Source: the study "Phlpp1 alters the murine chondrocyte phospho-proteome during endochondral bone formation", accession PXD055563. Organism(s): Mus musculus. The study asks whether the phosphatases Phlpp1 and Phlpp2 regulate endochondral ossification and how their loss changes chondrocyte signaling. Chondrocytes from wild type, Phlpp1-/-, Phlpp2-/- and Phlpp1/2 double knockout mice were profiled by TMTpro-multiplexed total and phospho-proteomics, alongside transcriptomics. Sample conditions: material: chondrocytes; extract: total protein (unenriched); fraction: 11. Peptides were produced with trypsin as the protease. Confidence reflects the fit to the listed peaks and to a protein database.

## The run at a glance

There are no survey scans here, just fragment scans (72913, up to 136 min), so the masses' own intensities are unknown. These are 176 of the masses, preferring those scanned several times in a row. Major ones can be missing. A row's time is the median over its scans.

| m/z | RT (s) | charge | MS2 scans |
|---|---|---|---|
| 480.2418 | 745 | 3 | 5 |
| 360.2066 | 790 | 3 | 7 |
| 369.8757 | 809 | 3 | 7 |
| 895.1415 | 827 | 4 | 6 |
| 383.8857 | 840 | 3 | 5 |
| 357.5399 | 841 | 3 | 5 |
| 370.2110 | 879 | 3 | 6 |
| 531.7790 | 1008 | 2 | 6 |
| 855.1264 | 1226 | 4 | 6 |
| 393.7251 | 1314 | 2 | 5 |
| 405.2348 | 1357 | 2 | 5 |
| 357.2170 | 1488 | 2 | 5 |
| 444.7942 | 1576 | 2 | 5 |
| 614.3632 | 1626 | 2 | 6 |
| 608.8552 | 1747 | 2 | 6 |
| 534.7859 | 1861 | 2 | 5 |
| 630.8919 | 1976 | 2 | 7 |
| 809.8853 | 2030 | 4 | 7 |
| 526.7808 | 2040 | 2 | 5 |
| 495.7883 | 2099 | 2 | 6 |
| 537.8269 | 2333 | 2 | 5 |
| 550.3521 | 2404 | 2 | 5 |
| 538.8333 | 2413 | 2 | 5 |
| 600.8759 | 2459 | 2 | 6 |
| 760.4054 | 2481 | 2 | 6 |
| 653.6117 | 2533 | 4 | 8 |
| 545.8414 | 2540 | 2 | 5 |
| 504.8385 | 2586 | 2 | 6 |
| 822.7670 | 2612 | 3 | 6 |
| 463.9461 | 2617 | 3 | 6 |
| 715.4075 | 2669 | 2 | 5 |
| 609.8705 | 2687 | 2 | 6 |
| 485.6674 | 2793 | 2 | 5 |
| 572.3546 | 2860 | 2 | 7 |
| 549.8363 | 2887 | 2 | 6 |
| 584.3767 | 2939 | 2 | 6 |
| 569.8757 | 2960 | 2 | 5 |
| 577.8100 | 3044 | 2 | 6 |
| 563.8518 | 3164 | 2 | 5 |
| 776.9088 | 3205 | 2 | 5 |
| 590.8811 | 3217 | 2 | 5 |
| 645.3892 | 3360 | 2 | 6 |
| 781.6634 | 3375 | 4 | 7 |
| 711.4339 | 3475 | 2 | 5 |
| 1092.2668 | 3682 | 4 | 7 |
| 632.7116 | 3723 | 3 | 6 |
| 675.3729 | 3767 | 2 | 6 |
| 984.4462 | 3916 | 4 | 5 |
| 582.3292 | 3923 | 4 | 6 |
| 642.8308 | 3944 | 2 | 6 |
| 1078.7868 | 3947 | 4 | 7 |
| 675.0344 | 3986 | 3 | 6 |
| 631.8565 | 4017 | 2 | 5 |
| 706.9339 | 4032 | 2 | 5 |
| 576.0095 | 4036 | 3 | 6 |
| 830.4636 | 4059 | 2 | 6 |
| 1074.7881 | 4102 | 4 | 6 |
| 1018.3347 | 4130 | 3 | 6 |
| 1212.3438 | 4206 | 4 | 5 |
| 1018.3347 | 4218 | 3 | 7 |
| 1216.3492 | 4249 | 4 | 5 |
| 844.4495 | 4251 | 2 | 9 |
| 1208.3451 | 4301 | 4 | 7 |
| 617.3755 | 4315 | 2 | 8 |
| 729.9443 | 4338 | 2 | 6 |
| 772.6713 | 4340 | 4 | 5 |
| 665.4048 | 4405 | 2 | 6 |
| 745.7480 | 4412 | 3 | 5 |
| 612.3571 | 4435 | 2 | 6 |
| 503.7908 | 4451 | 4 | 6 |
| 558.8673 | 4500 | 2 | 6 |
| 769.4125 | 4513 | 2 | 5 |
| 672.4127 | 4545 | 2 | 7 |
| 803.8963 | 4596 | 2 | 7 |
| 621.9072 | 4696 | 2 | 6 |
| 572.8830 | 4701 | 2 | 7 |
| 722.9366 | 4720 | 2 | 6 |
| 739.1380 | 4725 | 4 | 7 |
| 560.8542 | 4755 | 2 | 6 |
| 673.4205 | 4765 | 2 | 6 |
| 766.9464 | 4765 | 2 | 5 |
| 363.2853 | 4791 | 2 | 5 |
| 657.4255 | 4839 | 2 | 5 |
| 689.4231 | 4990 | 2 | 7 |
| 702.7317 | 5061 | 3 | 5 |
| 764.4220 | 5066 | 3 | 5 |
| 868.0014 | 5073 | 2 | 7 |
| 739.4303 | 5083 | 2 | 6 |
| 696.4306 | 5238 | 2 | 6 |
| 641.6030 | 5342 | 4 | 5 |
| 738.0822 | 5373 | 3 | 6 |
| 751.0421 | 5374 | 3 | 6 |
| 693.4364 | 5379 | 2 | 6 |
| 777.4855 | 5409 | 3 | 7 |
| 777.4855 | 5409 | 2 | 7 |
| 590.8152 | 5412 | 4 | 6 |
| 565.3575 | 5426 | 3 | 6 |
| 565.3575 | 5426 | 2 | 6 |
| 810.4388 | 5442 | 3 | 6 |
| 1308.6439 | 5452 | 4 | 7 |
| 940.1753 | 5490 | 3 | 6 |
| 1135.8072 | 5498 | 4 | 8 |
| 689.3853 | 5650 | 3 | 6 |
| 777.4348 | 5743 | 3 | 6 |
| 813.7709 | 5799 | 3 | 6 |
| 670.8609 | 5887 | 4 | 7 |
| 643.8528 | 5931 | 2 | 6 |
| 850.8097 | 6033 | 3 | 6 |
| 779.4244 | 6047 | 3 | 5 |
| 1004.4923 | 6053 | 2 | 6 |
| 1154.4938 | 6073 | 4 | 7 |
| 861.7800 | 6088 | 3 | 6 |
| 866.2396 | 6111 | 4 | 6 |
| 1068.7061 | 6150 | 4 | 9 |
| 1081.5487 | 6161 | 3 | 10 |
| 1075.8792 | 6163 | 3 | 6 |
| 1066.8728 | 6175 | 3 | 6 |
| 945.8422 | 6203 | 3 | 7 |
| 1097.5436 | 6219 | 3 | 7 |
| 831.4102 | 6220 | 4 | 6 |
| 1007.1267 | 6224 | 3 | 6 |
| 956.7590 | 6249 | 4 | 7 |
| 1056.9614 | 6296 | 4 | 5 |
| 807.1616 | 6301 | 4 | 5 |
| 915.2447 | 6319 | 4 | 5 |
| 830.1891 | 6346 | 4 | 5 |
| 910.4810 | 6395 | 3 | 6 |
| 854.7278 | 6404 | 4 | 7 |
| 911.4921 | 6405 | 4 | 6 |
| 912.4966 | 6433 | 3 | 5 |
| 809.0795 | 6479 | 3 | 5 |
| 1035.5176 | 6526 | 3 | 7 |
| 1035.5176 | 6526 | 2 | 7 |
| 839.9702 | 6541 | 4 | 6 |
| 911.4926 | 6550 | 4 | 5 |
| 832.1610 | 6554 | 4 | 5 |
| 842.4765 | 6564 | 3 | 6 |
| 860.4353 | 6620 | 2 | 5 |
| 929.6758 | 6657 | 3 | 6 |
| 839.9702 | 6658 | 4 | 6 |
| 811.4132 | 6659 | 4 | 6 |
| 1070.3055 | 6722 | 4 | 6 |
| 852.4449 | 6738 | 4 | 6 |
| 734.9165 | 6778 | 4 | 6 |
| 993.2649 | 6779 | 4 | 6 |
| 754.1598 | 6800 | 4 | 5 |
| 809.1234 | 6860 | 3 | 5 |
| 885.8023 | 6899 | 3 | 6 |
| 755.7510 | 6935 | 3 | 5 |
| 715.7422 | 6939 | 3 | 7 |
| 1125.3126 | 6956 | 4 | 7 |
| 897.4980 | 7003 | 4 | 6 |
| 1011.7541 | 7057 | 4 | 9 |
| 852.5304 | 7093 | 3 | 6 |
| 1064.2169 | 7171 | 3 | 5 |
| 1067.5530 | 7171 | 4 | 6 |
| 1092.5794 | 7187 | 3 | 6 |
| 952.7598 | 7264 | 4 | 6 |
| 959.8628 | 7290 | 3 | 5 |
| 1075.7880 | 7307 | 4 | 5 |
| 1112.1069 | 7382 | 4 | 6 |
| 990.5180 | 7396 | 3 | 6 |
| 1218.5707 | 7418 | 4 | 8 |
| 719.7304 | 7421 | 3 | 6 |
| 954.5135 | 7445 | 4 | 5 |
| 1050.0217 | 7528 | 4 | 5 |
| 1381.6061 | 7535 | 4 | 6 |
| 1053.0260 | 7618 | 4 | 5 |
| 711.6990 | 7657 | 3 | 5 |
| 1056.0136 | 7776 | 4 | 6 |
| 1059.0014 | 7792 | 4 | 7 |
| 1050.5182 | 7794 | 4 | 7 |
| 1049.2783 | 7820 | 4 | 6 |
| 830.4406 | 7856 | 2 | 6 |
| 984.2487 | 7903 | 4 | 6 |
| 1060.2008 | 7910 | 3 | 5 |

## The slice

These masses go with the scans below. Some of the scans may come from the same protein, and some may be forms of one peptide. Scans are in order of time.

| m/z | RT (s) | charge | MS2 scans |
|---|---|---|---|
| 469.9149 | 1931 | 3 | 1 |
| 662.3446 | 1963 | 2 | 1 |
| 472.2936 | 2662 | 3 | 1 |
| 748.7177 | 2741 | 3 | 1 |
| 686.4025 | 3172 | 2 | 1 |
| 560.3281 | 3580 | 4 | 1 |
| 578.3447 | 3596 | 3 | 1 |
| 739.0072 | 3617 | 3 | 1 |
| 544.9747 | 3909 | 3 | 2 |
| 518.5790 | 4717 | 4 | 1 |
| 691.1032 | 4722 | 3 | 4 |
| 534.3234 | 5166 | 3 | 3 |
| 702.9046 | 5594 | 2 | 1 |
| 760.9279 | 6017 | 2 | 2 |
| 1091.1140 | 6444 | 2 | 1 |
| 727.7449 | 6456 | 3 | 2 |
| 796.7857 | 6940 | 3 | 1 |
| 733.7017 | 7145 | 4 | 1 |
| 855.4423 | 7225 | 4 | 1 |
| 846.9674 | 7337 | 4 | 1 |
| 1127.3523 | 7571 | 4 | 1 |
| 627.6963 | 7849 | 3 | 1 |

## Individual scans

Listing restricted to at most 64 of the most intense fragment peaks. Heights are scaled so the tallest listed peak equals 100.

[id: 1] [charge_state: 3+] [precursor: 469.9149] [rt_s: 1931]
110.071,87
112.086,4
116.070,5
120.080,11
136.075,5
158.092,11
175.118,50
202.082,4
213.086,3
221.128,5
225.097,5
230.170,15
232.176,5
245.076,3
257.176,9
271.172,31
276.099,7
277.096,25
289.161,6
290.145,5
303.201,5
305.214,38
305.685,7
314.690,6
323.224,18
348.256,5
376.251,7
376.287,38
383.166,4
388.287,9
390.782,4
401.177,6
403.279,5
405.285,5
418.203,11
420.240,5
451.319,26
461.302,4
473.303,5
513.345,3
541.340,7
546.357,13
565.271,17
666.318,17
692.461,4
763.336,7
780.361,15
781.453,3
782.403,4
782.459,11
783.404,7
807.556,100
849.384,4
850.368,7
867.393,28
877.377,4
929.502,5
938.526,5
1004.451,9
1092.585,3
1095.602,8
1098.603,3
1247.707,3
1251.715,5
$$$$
Peptide call: [+304.2071]-VHSNTFQDR
Match probability: 0.99
Alternative assignments: none
Peak assignments:
imm(H): 110.07
imm(R-NH3): 112.09
imm(F): 120.08
y1-NH3: 158.09
y1: 175.12
internal SN: 202.08
internal HS: 225.10
b2 2+: 271.17
y2: 290.15
intact tag: 305.21
b3-H2O 2+: 305.69
b3 2+: 314.69
a1: 376.29
y3-NH3: 401.18
y3: 418.20
a2: 513.35
b2: 541.34
y4: 565.27
y5: 666.32
y6-NH3: 763.34
y6: 780.36
y7-H2O: 849.38
y7-NH3: 850.37
y7: 867.39
y8: 1004.45

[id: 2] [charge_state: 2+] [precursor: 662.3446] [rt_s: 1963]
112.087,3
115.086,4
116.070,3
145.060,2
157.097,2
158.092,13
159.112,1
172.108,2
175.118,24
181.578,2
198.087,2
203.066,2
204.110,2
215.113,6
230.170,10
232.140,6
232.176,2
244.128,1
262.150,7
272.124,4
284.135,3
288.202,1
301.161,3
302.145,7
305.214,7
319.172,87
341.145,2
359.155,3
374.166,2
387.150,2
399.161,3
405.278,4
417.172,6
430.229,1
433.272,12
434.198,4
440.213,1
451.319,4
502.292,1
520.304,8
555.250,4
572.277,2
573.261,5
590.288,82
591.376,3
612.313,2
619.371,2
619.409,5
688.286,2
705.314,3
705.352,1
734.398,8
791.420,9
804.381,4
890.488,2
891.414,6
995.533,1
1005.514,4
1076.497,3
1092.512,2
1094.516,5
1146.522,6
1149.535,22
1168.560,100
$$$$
Peptide call: [+304.2071]-QSVDGVDSGR
Match probability: 0.99
Alternative assignments: none
Peak assignments:
imm(R-NH3): 112.09
internal SG: 145.06
internal GV: 157.10
y1-NH3: 158.09
y1: 175.12
internal DS: 203.07
y2-NH3: 215.11
y2: 232.14
internal VDG: 272.12
y3-H2O: 301.16
y3-NH3: 302.15
intact tag: 305.21
y3: 319.17
internal SVDG: 359.16
internal DGVD: 387.15
a1: 405.28
y4-NH3: 417.17
b1: 433.27
y4: 434.20
b2-H2O: 502.29
b2: 520.30
y6-H2O: 572.28
y6-NH3: 573.26
y6: 590.29
a3: 591.38
b3: 619.37
y7-NH3: 688.29
y7: 705.31
b4: 734.40
b5: 791.42
y8: 804.38
b6: 890.49
y9: 891.41
b7: 1005.51

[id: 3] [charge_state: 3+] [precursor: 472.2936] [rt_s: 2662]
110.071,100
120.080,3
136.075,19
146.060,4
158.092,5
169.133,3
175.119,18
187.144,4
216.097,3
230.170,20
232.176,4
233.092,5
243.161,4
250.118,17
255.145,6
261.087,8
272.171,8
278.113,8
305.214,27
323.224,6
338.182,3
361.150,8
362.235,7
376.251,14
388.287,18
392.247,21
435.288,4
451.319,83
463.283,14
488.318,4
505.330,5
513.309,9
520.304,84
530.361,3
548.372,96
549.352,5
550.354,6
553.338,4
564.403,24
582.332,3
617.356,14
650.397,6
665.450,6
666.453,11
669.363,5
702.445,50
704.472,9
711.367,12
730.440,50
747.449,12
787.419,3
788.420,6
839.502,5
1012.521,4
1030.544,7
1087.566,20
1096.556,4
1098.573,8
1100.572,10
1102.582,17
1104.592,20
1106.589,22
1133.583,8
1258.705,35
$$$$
Peptide call: [+304.2071]-SAGPLHPK[+304.2071]
Match probability: 0.99
Alternative assignments: none
Peak assignments:
imm(H): 110.07
intact tag: 305.21
b1: 392.25
a2: 435.29
y1: 451.32
b2: 463.28
b3: 520.30
y2-H2O: 530.36
y2: 548.37
b4: 617.36
a5: 702.45
b5: 730.44

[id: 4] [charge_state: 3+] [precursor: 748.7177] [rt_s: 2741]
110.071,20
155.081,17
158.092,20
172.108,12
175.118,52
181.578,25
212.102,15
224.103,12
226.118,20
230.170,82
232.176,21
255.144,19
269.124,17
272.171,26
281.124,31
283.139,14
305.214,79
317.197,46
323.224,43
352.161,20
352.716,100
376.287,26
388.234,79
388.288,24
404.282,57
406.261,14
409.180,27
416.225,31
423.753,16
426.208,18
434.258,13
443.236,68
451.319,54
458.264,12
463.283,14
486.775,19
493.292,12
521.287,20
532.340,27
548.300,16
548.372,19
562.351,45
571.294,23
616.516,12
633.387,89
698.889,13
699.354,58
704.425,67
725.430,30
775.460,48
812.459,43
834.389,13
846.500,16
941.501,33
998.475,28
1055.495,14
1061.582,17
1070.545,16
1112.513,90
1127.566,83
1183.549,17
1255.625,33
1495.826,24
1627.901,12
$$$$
Peptide call: [+304.2071]-GTVAAAASGAAGGGGGGAGAGAPGGGR
Match probability: 0.99
Alternative assignments: none
Peak assignments:
y1-NH3: 158.09
y1: 175.12
internal PGG: 212.10
internal GAP: 226.12
internal PGGG: 269.12
internal GAPG: 283.14
intact tag: 305.21
y5-NH3: 426.21
y5: 443.24
b2: 463.28
b3: 562.35
y7: 571.29
b4: 633.39
y9: 699.35
b5: 704.43
b6: 775.46
b7: 846.50
y14: 998.48
y15: 1055.50
b10: 1061.58
y16: 1112.51
y17: 1183.55

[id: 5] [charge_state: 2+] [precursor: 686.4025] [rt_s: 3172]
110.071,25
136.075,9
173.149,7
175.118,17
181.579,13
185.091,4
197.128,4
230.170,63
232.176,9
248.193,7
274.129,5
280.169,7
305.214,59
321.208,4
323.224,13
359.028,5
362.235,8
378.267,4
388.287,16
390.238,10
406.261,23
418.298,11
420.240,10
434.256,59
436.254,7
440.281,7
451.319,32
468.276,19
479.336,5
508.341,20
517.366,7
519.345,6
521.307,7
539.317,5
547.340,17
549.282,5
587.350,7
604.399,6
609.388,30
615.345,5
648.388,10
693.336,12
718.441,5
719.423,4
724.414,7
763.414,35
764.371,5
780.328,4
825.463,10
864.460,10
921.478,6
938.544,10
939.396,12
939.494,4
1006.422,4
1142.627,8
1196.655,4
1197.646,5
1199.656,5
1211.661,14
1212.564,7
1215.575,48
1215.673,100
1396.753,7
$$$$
Peptide call: [+304.2071]-ELTDTGK[+304.2071]
Match probability: 0.99
Alternative assignments: none
Peak assignments:
intact tag: 305.21
a1: 406.26
b1: 434.26
y1: 451.32
y2: 508.34
a2: 519.35
b2: 547.34
y3: 609.39
b3: 648.39
y4: 724.41
b4: 763.41
y5: 825.46
b5: 864.46
b6: 921.48
y6: 938.54

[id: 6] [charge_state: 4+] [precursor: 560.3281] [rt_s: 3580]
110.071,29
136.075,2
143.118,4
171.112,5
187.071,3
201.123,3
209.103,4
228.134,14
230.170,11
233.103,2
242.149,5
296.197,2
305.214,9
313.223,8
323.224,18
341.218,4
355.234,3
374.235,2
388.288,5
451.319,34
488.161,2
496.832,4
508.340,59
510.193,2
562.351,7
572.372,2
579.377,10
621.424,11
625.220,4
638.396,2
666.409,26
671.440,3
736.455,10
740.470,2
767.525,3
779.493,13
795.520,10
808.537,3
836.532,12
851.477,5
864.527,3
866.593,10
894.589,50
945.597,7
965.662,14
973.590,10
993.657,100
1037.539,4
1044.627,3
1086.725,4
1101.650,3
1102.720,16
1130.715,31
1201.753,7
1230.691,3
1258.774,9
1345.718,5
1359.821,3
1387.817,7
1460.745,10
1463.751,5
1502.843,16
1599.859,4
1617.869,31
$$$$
Peptide call: none found

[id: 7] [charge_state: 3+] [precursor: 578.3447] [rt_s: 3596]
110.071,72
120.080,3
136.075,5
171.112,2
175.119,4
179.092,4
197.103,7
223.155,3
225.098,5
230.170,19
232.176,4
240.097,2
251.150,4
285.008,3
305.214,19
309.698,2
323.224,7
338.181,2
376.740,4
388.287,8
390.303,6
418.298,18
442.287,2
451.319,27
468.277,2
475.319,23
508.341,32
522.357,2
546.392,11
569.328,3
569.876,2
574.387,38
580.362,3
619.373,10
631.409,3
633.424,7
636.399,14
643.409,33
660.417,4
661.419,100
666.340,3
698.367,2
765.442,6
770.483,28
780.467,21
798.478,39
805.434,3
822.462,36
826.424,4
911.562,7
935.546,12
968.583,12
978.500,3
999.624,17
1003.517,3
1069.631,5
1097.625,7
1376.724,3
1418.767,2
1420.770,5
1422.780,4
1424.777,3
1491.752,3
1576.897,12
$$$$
Peptide call: [+304.2071]-LGVSHLGEQGK[+304.2071]
Match probability: 0.99
Alternative assignments: none
Peak assignments:
imm(H): 110.07
internal LG: 171.11
internal SH-CO: 197.10
internal HL-CO: 223.16
internal SH: 225.10
internal HL: 251.15
intact tag: 305.21
internal SHL: 338.18
a1: 390.30
b1: 418.30
y1: 451.32
y6 2+: 468.28
b2: 475.32
y2: 508.34
a3: 546.39
b3: 574.39
y3-NH3: 619.37
a4: 633.42
y3: 636.40
b4-H2O: 643.41
b4: 661.42
y4: 765.44
a5: 770.48
b5-H2O: 780.47
b5: 798.48
y5-NH3: 805.43
y5: 822.46
b6: 911.56
y6: 935.55
b7: 968.58
a8: 1069.63
b8: 1097.63

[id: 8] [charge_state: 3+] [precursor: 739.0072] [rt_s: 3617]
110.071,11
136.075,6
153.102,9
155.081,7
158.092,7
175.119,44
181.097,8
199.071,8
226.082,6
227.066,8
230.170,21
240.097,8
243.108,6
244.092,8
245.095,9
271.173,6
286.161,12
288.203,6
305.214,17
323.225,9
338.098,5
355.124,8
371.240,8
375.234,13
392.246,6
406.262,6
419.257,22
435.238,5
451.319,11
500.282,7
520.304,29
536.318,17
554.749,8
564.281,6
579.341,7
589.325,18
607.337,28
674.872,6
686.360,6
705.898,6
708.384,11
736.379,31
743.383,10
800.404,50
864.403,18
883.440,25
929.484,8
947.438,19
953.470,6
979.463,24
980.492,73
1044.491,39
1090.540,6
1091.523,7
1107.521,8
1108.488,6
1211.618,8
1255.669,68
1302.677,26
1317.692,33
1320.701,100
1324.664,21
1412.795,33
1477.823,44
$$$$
Peptide call: [+304.2071]-NTSEQDQPM[+15.9949]GGWEM[+15.9949]IR
Match probability: 0.99
Alternative assignments: none
Peak assignments:
y1-NH3: 158.09
y1: 175.12
y2-NH3: 271.17
y2: 288.20
intact tag: 305.21
y3-CH4SO: 371.24
b1: 419.26
y3: 435.24
y4-CH4SO: 500.28
b2: 520.30
y9 2+: 554.75
y4: 564.28
a3: 579.34
b3-H2O: 589.33
b3: 607.34
y5-CH4SO: 686.36
a4: 708.38
b4: 736.38
y6-CH4SO: 743.38
y7-CH4SO: 800.40
y7: 864.40
y8-CH4SO: 947.44
b6: 979.46
y9-CH4SO: 1044.49
b7: 1107.52
y9: 1108.49

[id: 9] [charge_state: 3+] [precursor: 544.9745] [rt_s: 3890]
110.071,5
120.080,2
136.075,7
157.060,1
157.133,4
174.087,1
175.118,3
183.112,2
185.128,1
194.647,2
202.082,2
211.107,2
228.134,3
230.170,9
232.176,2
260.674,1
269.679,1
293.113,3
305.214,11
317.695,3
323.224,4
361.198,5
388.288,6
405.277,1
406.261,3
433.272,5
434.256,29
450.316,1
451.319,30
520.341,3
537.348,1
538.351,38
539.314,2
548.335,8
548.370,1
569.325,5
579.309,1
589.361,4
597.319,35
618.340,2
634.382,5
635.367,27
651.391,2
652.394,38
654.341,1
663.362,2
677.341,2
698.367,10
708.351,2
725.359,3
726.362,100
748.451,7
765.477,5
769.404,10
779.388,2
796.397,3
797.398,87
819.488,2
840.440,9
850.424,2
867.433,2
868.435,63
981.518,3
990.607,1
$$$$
Peptide call: [+304.2071]-EYEAALNSK[+304.2071]
Match probability: 0.99
Alternative assignments: none
Peak assignments:
imm(Y): 136.08
internal AL-CO: 157.13
internal NS-CO: 174.09
internal AL: 185.13
internal NS: 202.08
internal LN: 228.13
y2-H2O 2+: 260.67
y2 2+: 269.68
internal YE: 293.11
intact tag: 305.21
y3-H2O 2+: 317.70
a1: 406.26
b1: 434.26
y1: 451.32
y2-H2O: 520.34
y2: 538.35
a2: 569.33
b2-H2O: 579.31
b2: 597.32
y3-H2O: 634.38
y3-NH3: 635.37
y3: 652.39
a3: 698.37
b3-H2O: 708.35
b3: 726.36
y4-NH3: 748.45
y4: 765.48
a4: 769.40
b4-H2O: 779.39
b4: 797.40
y5-NH3: 819.49
a5: 840.44
b5-H2O: 850.42
b5: 868.44
b6: 981.52

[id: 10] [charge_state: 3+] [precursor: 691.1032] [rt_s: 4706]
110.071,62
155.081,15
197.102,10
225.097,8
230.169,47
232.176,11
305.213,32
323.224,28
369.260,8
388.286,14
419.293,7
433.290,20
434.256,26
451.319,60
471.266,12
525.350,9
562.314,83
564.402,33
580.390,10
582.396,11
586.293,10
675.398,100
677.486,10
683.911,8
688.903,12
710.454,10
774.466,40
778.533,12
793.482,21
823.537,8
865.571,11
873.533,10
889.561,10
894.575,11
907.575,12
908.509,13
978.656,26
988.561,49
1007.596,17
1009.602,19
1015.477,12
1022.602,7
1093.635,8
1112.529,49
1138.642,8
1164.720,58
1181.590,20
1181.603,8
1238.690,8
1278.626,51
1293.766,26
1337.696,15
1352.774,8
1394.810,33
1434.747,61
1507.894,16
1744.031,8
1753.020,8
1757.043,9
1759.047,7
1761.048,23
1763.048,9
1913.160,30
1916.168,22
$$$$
Peptide call: [+304.2071]-K[+304.2071]QLADETLLK[+304.2071]
Match probability: 0.99
Alternative assignments: none
Peak assignments:
intact tag: 305.21
b1 2+: 369.26
b2 2+: 433.29
y1: 451.32
b4 2+: 525.35
y2: 564.40
y3: 677.49
b7-H2O 2+: 688.90
y4: 778.53
b2: 865.57
y5-H2O: 889.56
y5: 907.58
b3: 978.66
y6: 1022.60
y7: 1093.64
b5: 1164.72
b6: 1293.77
b7: 1394.81
b8: 1507.89

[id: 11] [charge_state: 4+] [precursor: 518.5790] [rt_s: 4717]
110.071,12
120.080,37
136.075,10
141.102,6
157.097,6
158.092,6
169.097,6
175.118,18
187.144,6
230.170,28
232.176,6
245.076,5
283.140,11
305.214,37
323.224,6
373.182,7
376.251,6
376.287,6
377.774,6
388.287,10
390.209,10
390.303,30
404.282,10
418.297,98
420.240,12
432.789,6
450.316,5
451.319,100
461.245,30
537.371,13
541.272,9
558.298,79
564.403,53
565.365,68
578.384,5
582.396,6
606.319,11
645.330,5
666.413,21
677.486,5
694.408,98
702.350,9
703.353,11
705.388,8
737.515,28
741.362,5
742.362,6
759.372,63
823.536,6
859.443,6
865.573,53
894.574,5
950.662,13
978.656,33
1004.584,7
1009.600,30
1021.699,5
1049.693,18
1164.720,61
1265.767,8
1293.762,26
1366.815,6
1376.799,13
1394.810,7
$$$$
Same neutral mass as scan 10, at another charge and at about the same time. Shared peaks include scan 10's b2, b3, b5, b6, b7, y1, y2 and y3.
Peptide call: [+304.2071]-K[+304.2071]QLADETLLK[+304.2071]
Match probability: 0.99
Alternative assignments: none
Peak assignments:
intact tag: 305.21
y1: 451.32
y2: 564.40
y3: 677.49
b1: 737.52
b2: 865.57
a3: 950.66
b3: 978.66
y6-H2O: 1004.58
a4: 1021.70
b4: 1049.69
b5: 1164.72
a6: 1265.77
b6: 1293.76
a7: 1366.82
b7-H2O: 1376.80
b7: 1394.81

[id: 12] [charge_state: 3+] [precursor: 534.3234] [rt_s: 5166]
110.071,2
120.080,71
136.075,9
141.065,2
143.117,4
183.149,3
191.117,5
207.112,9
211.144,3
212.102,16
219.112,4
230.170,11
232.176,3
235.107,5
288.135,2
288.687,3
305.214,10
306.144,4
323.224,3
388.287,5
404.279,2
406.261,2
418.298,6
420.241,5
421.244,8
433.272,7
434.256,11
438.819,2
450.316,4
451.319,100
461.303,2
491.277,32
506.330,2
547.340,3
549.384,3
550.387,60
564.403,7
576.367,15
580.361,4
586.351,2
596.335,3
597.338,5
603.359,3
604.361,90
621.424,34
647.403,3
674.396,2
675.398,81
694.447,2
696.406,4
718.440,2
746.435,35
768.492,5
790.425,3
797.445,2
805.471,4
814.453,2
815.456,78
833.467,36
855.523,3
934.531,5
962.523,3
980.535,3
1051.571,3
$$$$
Peptide call: [+304.2071]-EGIAASFAVK[+304.2071]
Match probability: 0.99
Alternative assignments: none
Peak assignments:
imm(F): 120.08
internal FA-CO: 191.12
internal SF-CO: 207.11
internal FA: 219.11
internal SF: 235.11
internal ASF-H2O: 288.14
intact tag: 305.21
internal ASF: 306.14
a1: 406.26
b1: 434.26
y1: 451.32
b2: 491.28
y2: 550.39
a3: 576.37
b3-H2O: 586.35
b3: 604.36
y3: 621.42
a4: 647.40
b4: 675.40
a5: 718.44
b5: 746.44
y4: 768.49
a6: 805.47
b6-H2O: 815.46
b6: 833.47
y5: 855.52
b7-H2O: 962.52
b7: 980.54
b8: 1051.57

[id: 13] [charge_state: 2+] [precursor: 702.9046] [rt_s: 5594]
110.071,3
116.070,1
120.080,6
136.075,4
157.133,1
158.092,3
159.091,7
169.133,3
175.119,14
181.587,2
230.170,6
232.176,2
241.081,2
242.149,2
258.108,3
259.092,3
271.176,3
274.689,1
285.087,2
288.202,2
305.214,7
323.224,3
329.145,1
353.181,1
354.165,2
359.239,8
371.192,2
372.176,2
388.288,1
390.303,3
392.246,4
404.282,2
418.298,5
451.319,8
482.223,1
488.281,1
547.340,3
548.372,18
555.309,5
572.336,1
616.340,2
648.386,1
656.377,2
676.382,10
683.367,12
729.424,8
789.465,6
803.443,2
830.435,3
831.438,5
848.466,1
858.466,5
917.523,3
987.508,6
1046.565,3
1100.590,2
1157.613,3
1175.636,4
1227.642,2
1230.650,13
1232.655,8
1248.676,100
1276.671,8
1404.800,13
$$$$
Peptide call: [+304.2071]-IEELQEALR
Match probability: 0.99
Alternative assignments: none
Peak assignments:
y1-NH3: 158.09
y1: 175.12
y2-NH3: 271.18
y2: 288.20
intact tag: 305.21
internal QEA: 329.15
internal ELQ-H2O: 353.18
internal EEL-H2O: 354.17
y3: 359.24
internal ELQ: 371.19
internal EEL: 372.18
a1: 390.30
b1: 418.30
y4: 488.28
b2: 547.34
y5: 616.34
a3: 648.39
b3: 676.38
y6: 729.42
b4: 789.47
y7: 858.47
b5: 917.52
y8: 987.51
b6: 1046.57
p: 1404.80

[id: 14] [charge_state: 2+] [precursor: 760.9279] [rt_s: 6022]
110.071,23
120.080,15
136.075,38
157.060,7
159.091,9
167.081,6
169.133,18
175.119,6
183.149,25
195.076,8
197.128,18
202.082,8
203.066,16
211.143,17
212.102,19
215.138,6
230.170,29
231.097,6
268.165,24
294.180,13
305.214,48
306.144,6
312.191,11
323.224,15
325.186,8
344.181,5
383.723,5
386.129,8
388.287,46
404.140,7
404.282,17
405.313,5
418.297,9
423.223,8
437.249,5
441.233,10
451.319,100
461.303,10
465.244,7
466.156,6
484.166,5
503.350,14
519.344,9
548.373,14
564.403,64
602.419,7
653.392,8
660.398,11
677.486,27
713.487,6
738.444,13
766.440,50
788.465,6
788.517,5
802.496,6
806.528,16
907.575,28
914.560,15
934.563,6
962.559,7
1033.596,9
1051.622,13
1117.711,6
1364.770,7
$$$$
Peptide call: SDSNPLTEILK[+304.2071]
Match probability: 0.99
Alternative assignments: none
Peak assignments:
b2: 203.07
internal PLT-H2O: 294.18
intact tag: 305.21
internal PLT: 312.19
internal NPL: 325.19
internal LTE: 344.18
b4-H2O: 386.13
b4: 404.14
internal PLTE: 441.23
y1: 451.32
b5-NH3: 484.17
y2: 564.40
y3: 677.49
y4-H2O: 788.52
y4: 806.53
y5: 907.58
y7: 1117.71

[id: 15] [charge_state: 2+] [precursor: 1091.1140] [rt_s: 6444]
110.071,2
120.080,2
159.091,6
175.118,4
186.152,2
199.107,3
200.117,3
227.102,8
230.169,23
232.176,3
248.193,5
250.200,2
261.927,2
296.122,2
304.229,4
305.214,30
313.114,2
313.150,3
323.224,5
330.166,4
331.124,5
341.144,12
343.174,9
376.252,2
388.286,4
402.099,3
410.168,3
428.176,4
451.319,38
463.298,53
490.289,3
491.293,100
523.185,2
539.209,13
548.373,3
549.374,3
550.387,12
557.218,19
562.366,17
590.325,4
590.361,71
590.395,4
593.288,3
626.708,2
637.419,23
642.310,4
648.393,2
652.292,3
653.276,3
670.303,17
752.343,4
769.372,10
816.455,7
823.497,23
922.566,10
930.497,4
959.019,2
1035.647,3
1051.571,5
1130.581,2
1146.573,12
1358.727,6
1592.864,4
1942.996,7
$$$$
Peptide call: [+304.2071]-WVPENSEIVWSVK[+304.2071]
Match probability: 0.99
Alternative assignments: none
Peak assignments:
imm(W): 159.09
internal PE-CO: 199.11
internal PE: 227.10
intact tag: 305.21
internal ENS-H2O: 313.11
internal SEI: 330.17
internal ENS: 331.12
internal PEN: 341.14
internal PENS: 428.18
y1: 451.32
a1: 463.30
b1: 491.29
y2: 550.39
internal PENSE: 557.22
a2: 562.37
b2: 590.36
y3: 637.42
internal PENSEI: 670.30
b4: 816.46
y4: 823.50
y5: 922.57
b5: 930.50
y6: 1035.65
b7: 1146.57
b9: 1358.73

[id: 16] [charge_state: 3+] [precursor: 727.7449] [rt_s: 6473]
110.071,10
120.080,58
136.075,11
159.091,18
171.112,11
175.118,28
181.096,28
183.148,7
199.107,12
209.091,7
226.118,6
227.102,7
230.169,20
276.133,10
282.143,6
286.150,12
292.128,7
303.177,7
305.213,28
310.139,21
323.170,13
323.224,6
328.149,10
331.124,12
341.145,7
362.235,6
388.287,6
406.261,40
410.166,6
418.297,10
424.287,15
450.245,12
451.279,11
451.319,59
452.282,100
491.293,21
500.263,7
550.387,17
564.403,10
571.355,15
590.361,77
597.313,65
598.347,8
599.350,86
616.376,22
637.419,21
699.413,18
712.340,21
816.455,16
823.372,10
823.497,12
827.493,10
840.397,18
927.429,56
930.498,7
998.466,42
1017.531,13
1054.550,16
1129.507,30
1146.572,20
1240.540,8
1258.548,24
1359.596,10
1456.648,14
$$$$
Same neutral mass as scan 15, at another charge and at about the same time. Shared peaks include that scan's b2, b4, b5, b7, y1, y2, y3 and y4.
Peptide call: [+304.2071]-WVPENSEIVWSVK[+304.2071]
Match probability: 0.99
Alternative assignments: none
Peak assignments:
imm(W): 159.09
intact tag: 305.21
internal ENS: 331.12
internal PEN: 341.15
y1: 451.32
b1: 491.29
y2: 550.39
b2: 590.36
y3: 637.42
b4: 816.46
y4: 823.50
b5: 930.50
b6: 1017.53
b7: 1146.57

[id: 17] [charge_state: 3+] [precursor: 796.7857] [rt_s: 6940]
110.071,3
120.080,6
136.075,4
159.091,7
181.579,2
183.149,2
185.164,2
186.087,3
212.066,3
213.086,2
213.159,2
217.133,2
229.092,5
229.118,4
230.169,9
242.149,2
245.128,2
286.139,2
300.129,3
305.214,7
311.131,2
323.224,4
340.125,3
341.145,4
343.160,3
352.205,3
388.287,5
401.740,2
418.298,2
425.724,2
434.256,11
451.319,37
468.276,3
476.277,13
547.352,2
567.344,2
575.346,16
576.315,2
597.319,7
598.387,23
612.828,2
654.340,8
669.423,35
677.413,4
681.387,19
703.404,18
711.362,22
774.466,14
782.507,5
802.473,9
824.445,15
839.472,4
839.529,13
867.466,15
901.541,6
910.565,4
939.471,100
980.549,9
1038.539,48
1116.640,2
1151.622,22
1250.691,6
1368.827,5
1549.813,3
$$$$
Peptide call: [+304.2071]-EYGGLDVLVNNAGIAFK[+304.2071]
Match probability: 0.99
Alternative assignments: none
Peak assignments:
imm(F): 120.08
imm(Y): 136.08
internal VL-CO: 185.16
internal NA: 186.09
internal VL: 213.16
internal NN: 229.09
internal LD: 229.12
internal AGI: 242.15
internal GLD: 286.14
internal NNA: 300.13
intact tag: 305.21
internal GGLD: 343.16
b1: 434.26
y1: 451.32
b2: 597.32
y2: 598.39
b3: 654.34
y3: 669.42
b4: 711.36
y4: 782.51
b5: 824.45
y5: 839.53
y6: 910.57
b6: 939.47
b7: 1038.54
b8: 1151.62
b9: 1250.69
b12: 1549.81

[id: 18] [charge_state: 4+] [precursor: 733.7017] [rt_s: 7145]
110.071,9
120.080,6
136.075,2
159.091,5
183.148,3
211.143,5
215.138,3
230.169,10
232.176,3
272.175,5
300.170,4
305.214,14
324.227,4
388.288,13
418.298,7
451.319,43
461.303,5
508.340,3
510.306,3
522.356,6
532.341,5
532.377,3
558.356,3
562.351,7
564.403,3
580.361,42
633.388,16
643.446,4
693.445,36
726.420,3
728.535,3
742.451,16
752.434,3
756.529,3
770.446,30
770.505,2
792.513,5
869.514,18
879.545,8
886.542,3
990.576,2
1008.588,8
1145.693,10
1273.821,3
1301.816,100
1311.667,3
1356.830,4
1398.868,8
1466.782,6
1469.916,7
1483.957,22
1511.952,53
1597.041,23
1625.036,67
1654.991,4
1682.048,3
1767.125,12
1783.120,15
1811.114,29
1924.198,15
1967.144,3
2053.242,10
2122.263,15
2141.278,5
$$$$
Peptide call: [+304.2071]-LNTHVK[+304.2071]PLIWIESVIEK[+304.2071]
Match probability: 0.99
Alternative assignments: none
Peak assignments:
imm(H): 110.07
imm(W): 159.09
internal PL-CO: 183.15
internal PL: 211.14
internal IW-CO: 272.18
internal IW: 300.17
intact tag: 305.21
internal PLI: 324.23
b1: 418.30
y1: 451.32
internal PLIW: 510.31
b2: 532.34
internal VK[+304.2071]: 532.38
y2-H2O: 562.35
y2: 580.36
b3: 633.39
internal K[+304.2071]PL: 643.45
y3: 693.45
a4: 742.45
b4-H2O: 752.43
internal K[+304.2071]PLI: 756.53
b4: 770.45
y4: 792.51
b5: 869.51
y5: 879.55
y6-H2O: 990.58
y6: 1008.59
a6: 1273.82
b6: 1301.82
b7: 1398.87
a8: 1483.96
b8: 1511.95
a9: 1597.04
b9: 1625.04
a10: 1783.12
b10: 1811.11
b11: 1924.20
b12: 2053.24
b13-H2O: 2122.26

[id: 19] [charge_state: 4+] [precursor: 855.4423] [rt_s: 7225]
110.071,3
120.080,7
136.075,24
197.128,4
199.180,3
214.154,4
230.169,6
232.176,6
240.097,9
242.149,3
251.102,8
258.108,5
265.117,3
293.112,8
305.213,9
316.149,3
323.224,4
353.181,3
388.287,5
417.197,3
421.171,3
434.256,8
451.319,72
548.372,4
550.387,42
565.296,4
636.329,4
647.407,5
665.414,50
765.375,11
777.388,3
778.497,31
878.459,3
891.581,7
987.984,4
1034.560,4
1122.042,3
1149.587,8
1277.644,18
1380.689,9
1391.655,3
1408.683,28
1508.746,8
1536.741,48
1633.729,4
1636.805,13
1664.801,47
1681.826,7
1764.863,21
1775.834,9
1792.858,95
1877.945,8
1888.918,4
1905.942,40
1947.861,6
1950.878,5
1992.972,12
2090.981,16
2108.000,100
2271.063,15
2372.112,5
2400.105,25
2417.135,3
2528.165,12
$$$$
Peptide call: [+304.2071]-EMAEIRDQMQQQLSDYEQLLDVK[+304.2071]
Match probability: 0.99
Alternative assignments: none
Peak assignments:
imm(Y): 136.08
internal QL-CO: 214.15
internal EQ-H2O: 240.10
internal QL: 242.15
internal EQ: 258.11
internal YE-CO: 265.12
internal YE: 293.11
intact tag: 305.21
internal LSD: 316.15
internal YEQ: 421.17
b1: 434.26
y1: 451.32
y2: 550.39
b2: 565.30
b3: 636.33
y3-H2O: 647.41
y3: 665.41
b4: 765.38
y4: 778.50
b5: 878.46
y5: 891.58
b14-H2O 2+: 987.98
b6: 1034.56
b7: 1149.59
b8: 1277.64
a9: 1380.69
b9-NH3: 1391.66
b9: 1408.68
a10: 1508.75
b10: 1536.74
a11: 1636.81
b11: 1664.80
a12: 1764.86
b12-NH3: 1775.83
b12: 1792.86
a13: 1877.95
b13-NH3: 1888.92
b13: 1905.94
b14: 1992.97
b15-NH3: 2090.98
b15: 2108.00
b16: 2271.06
a17: 2372.11
b17: 2400.11
b18: 2528.17

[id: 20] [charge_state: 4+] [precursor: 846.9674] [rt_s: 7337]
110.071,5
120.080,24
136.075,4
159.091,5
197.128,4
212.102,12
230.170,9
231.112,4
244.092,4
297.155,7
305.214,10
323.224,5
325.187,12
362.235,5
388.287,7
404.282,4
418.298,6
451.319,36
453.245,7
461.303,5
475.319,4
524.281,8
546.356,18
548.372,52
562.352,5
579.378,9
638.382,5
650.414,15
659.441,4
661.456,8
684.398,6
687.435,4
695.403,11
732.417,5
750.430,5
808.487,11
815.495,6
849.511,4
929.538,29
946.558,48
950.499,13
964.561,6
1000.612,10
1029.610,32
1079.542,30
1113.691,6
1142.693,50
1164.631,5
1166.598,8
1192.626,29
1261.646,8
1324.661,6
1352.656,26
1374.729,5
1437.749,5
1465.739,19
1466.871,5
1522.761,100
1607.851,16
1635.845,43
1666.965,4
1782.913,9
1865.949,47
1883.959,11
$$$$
Peptide call: [+304.2071]-GPPQHEEIC[+57.0215]LGLFTLVLTEPAQAQK[+304.2071]
Match probability: 0.99
Alternative assignments: none
Peak assignments:
imm(H): 110.07
imm(F): 120.08
internal PAQ: 297.16
intact tag: 305.21
b1: 362.24
y1: 451.32
y2-NH3: 562.35
y2: 579.38
y3: 650.41
b4: 684.40
y5: 849.51
y6-NH3: 929.54
y6: 946.56
b6: 950.50
b7: 1079.54
a8: 1164.63
b8: 1192.63
a9: 1324.66
b9: 1352.66
a10: 1437.75
b10: 1465.74
b11: 1522.76
a12: 1607.85
b12: 1635.85
b13: 1782.91
b14-H2O: 1865.95
b14: 1883.96

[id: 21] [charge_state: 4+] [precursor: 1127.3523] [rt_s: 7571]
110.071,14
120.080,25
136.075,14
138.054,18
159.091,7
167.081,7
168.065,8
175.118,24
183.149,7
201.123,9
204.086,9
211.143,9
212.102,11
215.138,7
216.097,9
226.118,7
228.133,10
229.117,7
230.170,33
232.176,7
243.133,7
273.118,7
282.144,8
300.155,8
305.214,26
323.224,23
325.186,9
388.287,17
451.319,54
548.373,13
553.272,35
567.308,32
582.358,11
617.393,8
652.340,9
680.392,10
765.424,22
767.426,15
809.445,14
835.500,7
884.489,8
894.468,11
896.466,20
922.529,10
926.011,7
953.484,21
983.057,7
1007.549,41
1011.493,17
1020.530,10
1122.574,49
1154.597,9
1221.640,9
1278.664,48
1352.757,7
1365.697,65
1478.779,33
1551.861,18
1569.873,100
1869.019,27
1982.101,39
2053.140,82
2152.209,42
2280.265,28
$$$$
Peptide call: [+304.2071]-FDLSEGPSK[+304.2071]PTTLAVQFLSEGNTLSGVDIELVGTGYR
Match probability: 0.99
Alternative assignments: none
Peak assignments:
imm(F): 120.08
imm(Y): 136.08
y1: 175.12
internal LS: 201.12
internal TL: 215.14
internal NT: 216.10
internal VQ: 228.13
internal DL: 229.12
internal IE: 243.13
internal GNT: 273.12
internal PTT-H2O: 282.14
internal PTT: 300.16
intact tag: 305.21
y5: 553.27
b2: 567.31
internal PSK[+304.2071]: 617.39
y6: 652.34
b3: 680.39
y7: 765.42
b4: 767.43
b11 2+: 884.49
y8: 894.47
b5: 896.47
b12-H2O 2+: 926.01
b6: 953.48
y9: 1007.55
y10: 1122.57
y11: 1221.64
y12: 1278.66
y13: 1365.70
y14: 1478.78
b9-H2O: 1551.86
b9: 1569.87
b12: 1869.02
b13: 1982.10
b14: 2053.14
b15: 2152.21
b16: 2280.27

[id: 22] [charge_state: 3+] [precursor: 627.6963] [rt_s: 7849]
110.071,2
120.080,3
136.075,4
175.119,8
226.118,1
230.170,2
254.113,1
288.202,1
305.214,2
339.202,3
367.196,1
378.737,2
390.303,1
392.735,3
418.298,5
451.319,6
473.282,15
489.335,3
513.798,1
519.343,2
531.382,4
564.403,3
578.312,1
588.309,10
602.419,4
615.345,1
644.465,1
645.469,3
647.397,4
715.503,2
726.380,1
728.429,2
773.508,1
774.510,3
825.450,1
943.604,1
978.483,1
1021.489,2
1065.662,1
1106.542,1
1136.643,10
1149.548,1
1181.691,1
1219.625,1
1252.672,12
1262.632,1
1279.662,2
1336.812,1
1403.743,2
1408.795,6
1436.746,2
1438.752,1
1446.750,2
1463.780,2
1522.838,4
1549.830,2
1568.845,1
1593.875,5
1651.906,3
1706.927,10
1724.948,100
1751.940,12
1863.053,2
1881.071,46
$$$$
Peptide call: [+304.2071]-IALLQSLLDDANLR and a sodium ion in place of a proton (+21.982 Da), position not fixed by the fragments
Match probability: 0.90
Alternative assignments: none
Peak assignments:
y1: 175.12
y2: 288.20
intact tag: 305.21
a1: 390.30
b1: 418.30
y4: 473.28
b2: 489.34
y5: 588.31
b3: 602.42
b4: 715.50
y9-NH3: 1021.49
y10-NH3: 1149.55
y11-NH3: 1262.63
y11: 1279.66
b10: 1408.80
y13-NH3: 1446.75
y13: 1463.78
b12: 1593.88
p: 1881.07

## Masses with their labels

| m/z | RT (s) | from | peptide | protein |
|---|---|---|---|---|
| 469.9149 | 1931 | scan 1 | [+304.2071]-VHSNTFQDR | Eloa |
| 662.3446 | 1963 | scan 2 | [+304.2071]-QSVDGVDSGR | Eloa |
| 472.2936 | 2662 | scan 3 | [+304.2071]-SAGPLHPK[+304.2071] | Eloa |
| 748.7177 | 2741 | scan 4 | [+304.2071]-GTVAAAASGAAGGGGGGAGAGAPGGGR | Ints3 |
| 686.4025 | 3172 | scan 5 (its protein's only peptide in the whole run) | [+304.2071]-ELTDTGK[+304.2071] | Itgb3 (rests on one peptide) |
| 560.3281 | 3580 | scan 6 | unknown | - |
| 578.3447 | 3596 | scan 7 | [+304.2071]-LGVSHLGEQGK[+304.2071] | Eloa |
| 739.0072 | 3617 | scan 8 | [+304.2071]-NTSEQDQPM[+15.9949]GGWEM[+15.9949]IR | Lmnb1 |
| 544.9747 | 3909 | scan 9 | [+304.2071]-EYEAALNSK[+304.2071] | Lmnb1 |
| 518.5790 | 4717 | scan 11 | [+304.2071]-K[+304.2071]QLADETLLK[+304.2071] | Lmnb1 |
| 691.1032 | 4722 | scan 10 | [+304.2071]-K[+304.2071]QLADETLLK[+304.2071] | Lmnb1 |
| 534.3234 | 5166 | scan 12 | [+304.2071]-EGIAASFAVK[+304.2071] | Bzw2 |
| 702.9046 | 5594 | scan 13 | [+304.2071]-IEELQEALR | Hook3 |
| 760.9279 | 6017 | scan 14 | SDSNPLTEILK[+304.2071] | Rbm17 |
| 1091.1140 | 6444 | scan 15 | [+304.2071]-WVPENSEIVWSVK[+304.2071] | Ap1m1 |
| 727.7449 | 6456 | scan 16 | [+304.2071]-WVPENSEIVWSVK[+304.2071] | Ap1m1 |
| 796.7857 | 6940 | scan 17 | [+304.2071]-EYGGLDVLVNNAGIAFK[+304.2071] | Cbr1 |
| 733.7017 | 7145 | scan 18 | [+304.2071]-LNTHVK[+304.2071]PLIWIESVIEK[+304.2071] | Ap1m1 |
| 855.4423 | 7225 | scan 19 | [+304.2071]-EMAEIRDQMQQQLSDYEQLLDVK[+304.2071] | Lmnb1 |
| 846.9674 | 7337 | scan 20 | [+304.2071]-GPPQHEEIC[+57.0215]LGLFTLVLTEPAQAQK[+304.2071] | Ints3 |
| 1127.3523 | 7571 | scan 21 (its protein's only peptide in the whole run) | [+304.2071]-FDLSEGPSK[+304.2071]PTTLAVQFLSEGNTLSGVDIELVGTGYR | Fcho2 (rests on one peptide) |
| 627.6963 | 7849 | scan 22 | [+304.2071]-IALLQSLLDDANLR, carrying a sodium ion in place of a proton (+21.982 Da) at an undetermined site | Hook3 |

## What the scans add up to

- Scans 1, 2, 3 and 7: 4 peptides of Elongin-A (Eloa, Q8CB77). These scans cover residues 212-231, 338-347 and 379-386 of its 773 residues.
- Scans 4 and 20: 2 peptides of Integrator complex subunit 3 (Ints3, Q7TPD0). These scans cover residues 8-34 and 81-105 of its 1041 residues.
- Scans 8, 9, 10, 11 and 19: 4 peptides of Lamin-B1 (Lmnb1, P14733). These scans cover residues 138-146, 183-192, 346-368 and 459-474 of its 588 residues.
- Scans 13 and 22: 2 peptides of Protein Hook homolog 3 (Hook3, Q8BUK6). These scans cover residues 489-502 and 583-591 of its 718 residues.
- Scans 15, 16 and 18: 2 peptides of AP-1 complex subunit mu-1 (Ap1m1, P35585). These scans cover residues 269-285 and 334-346 of its 423 residues.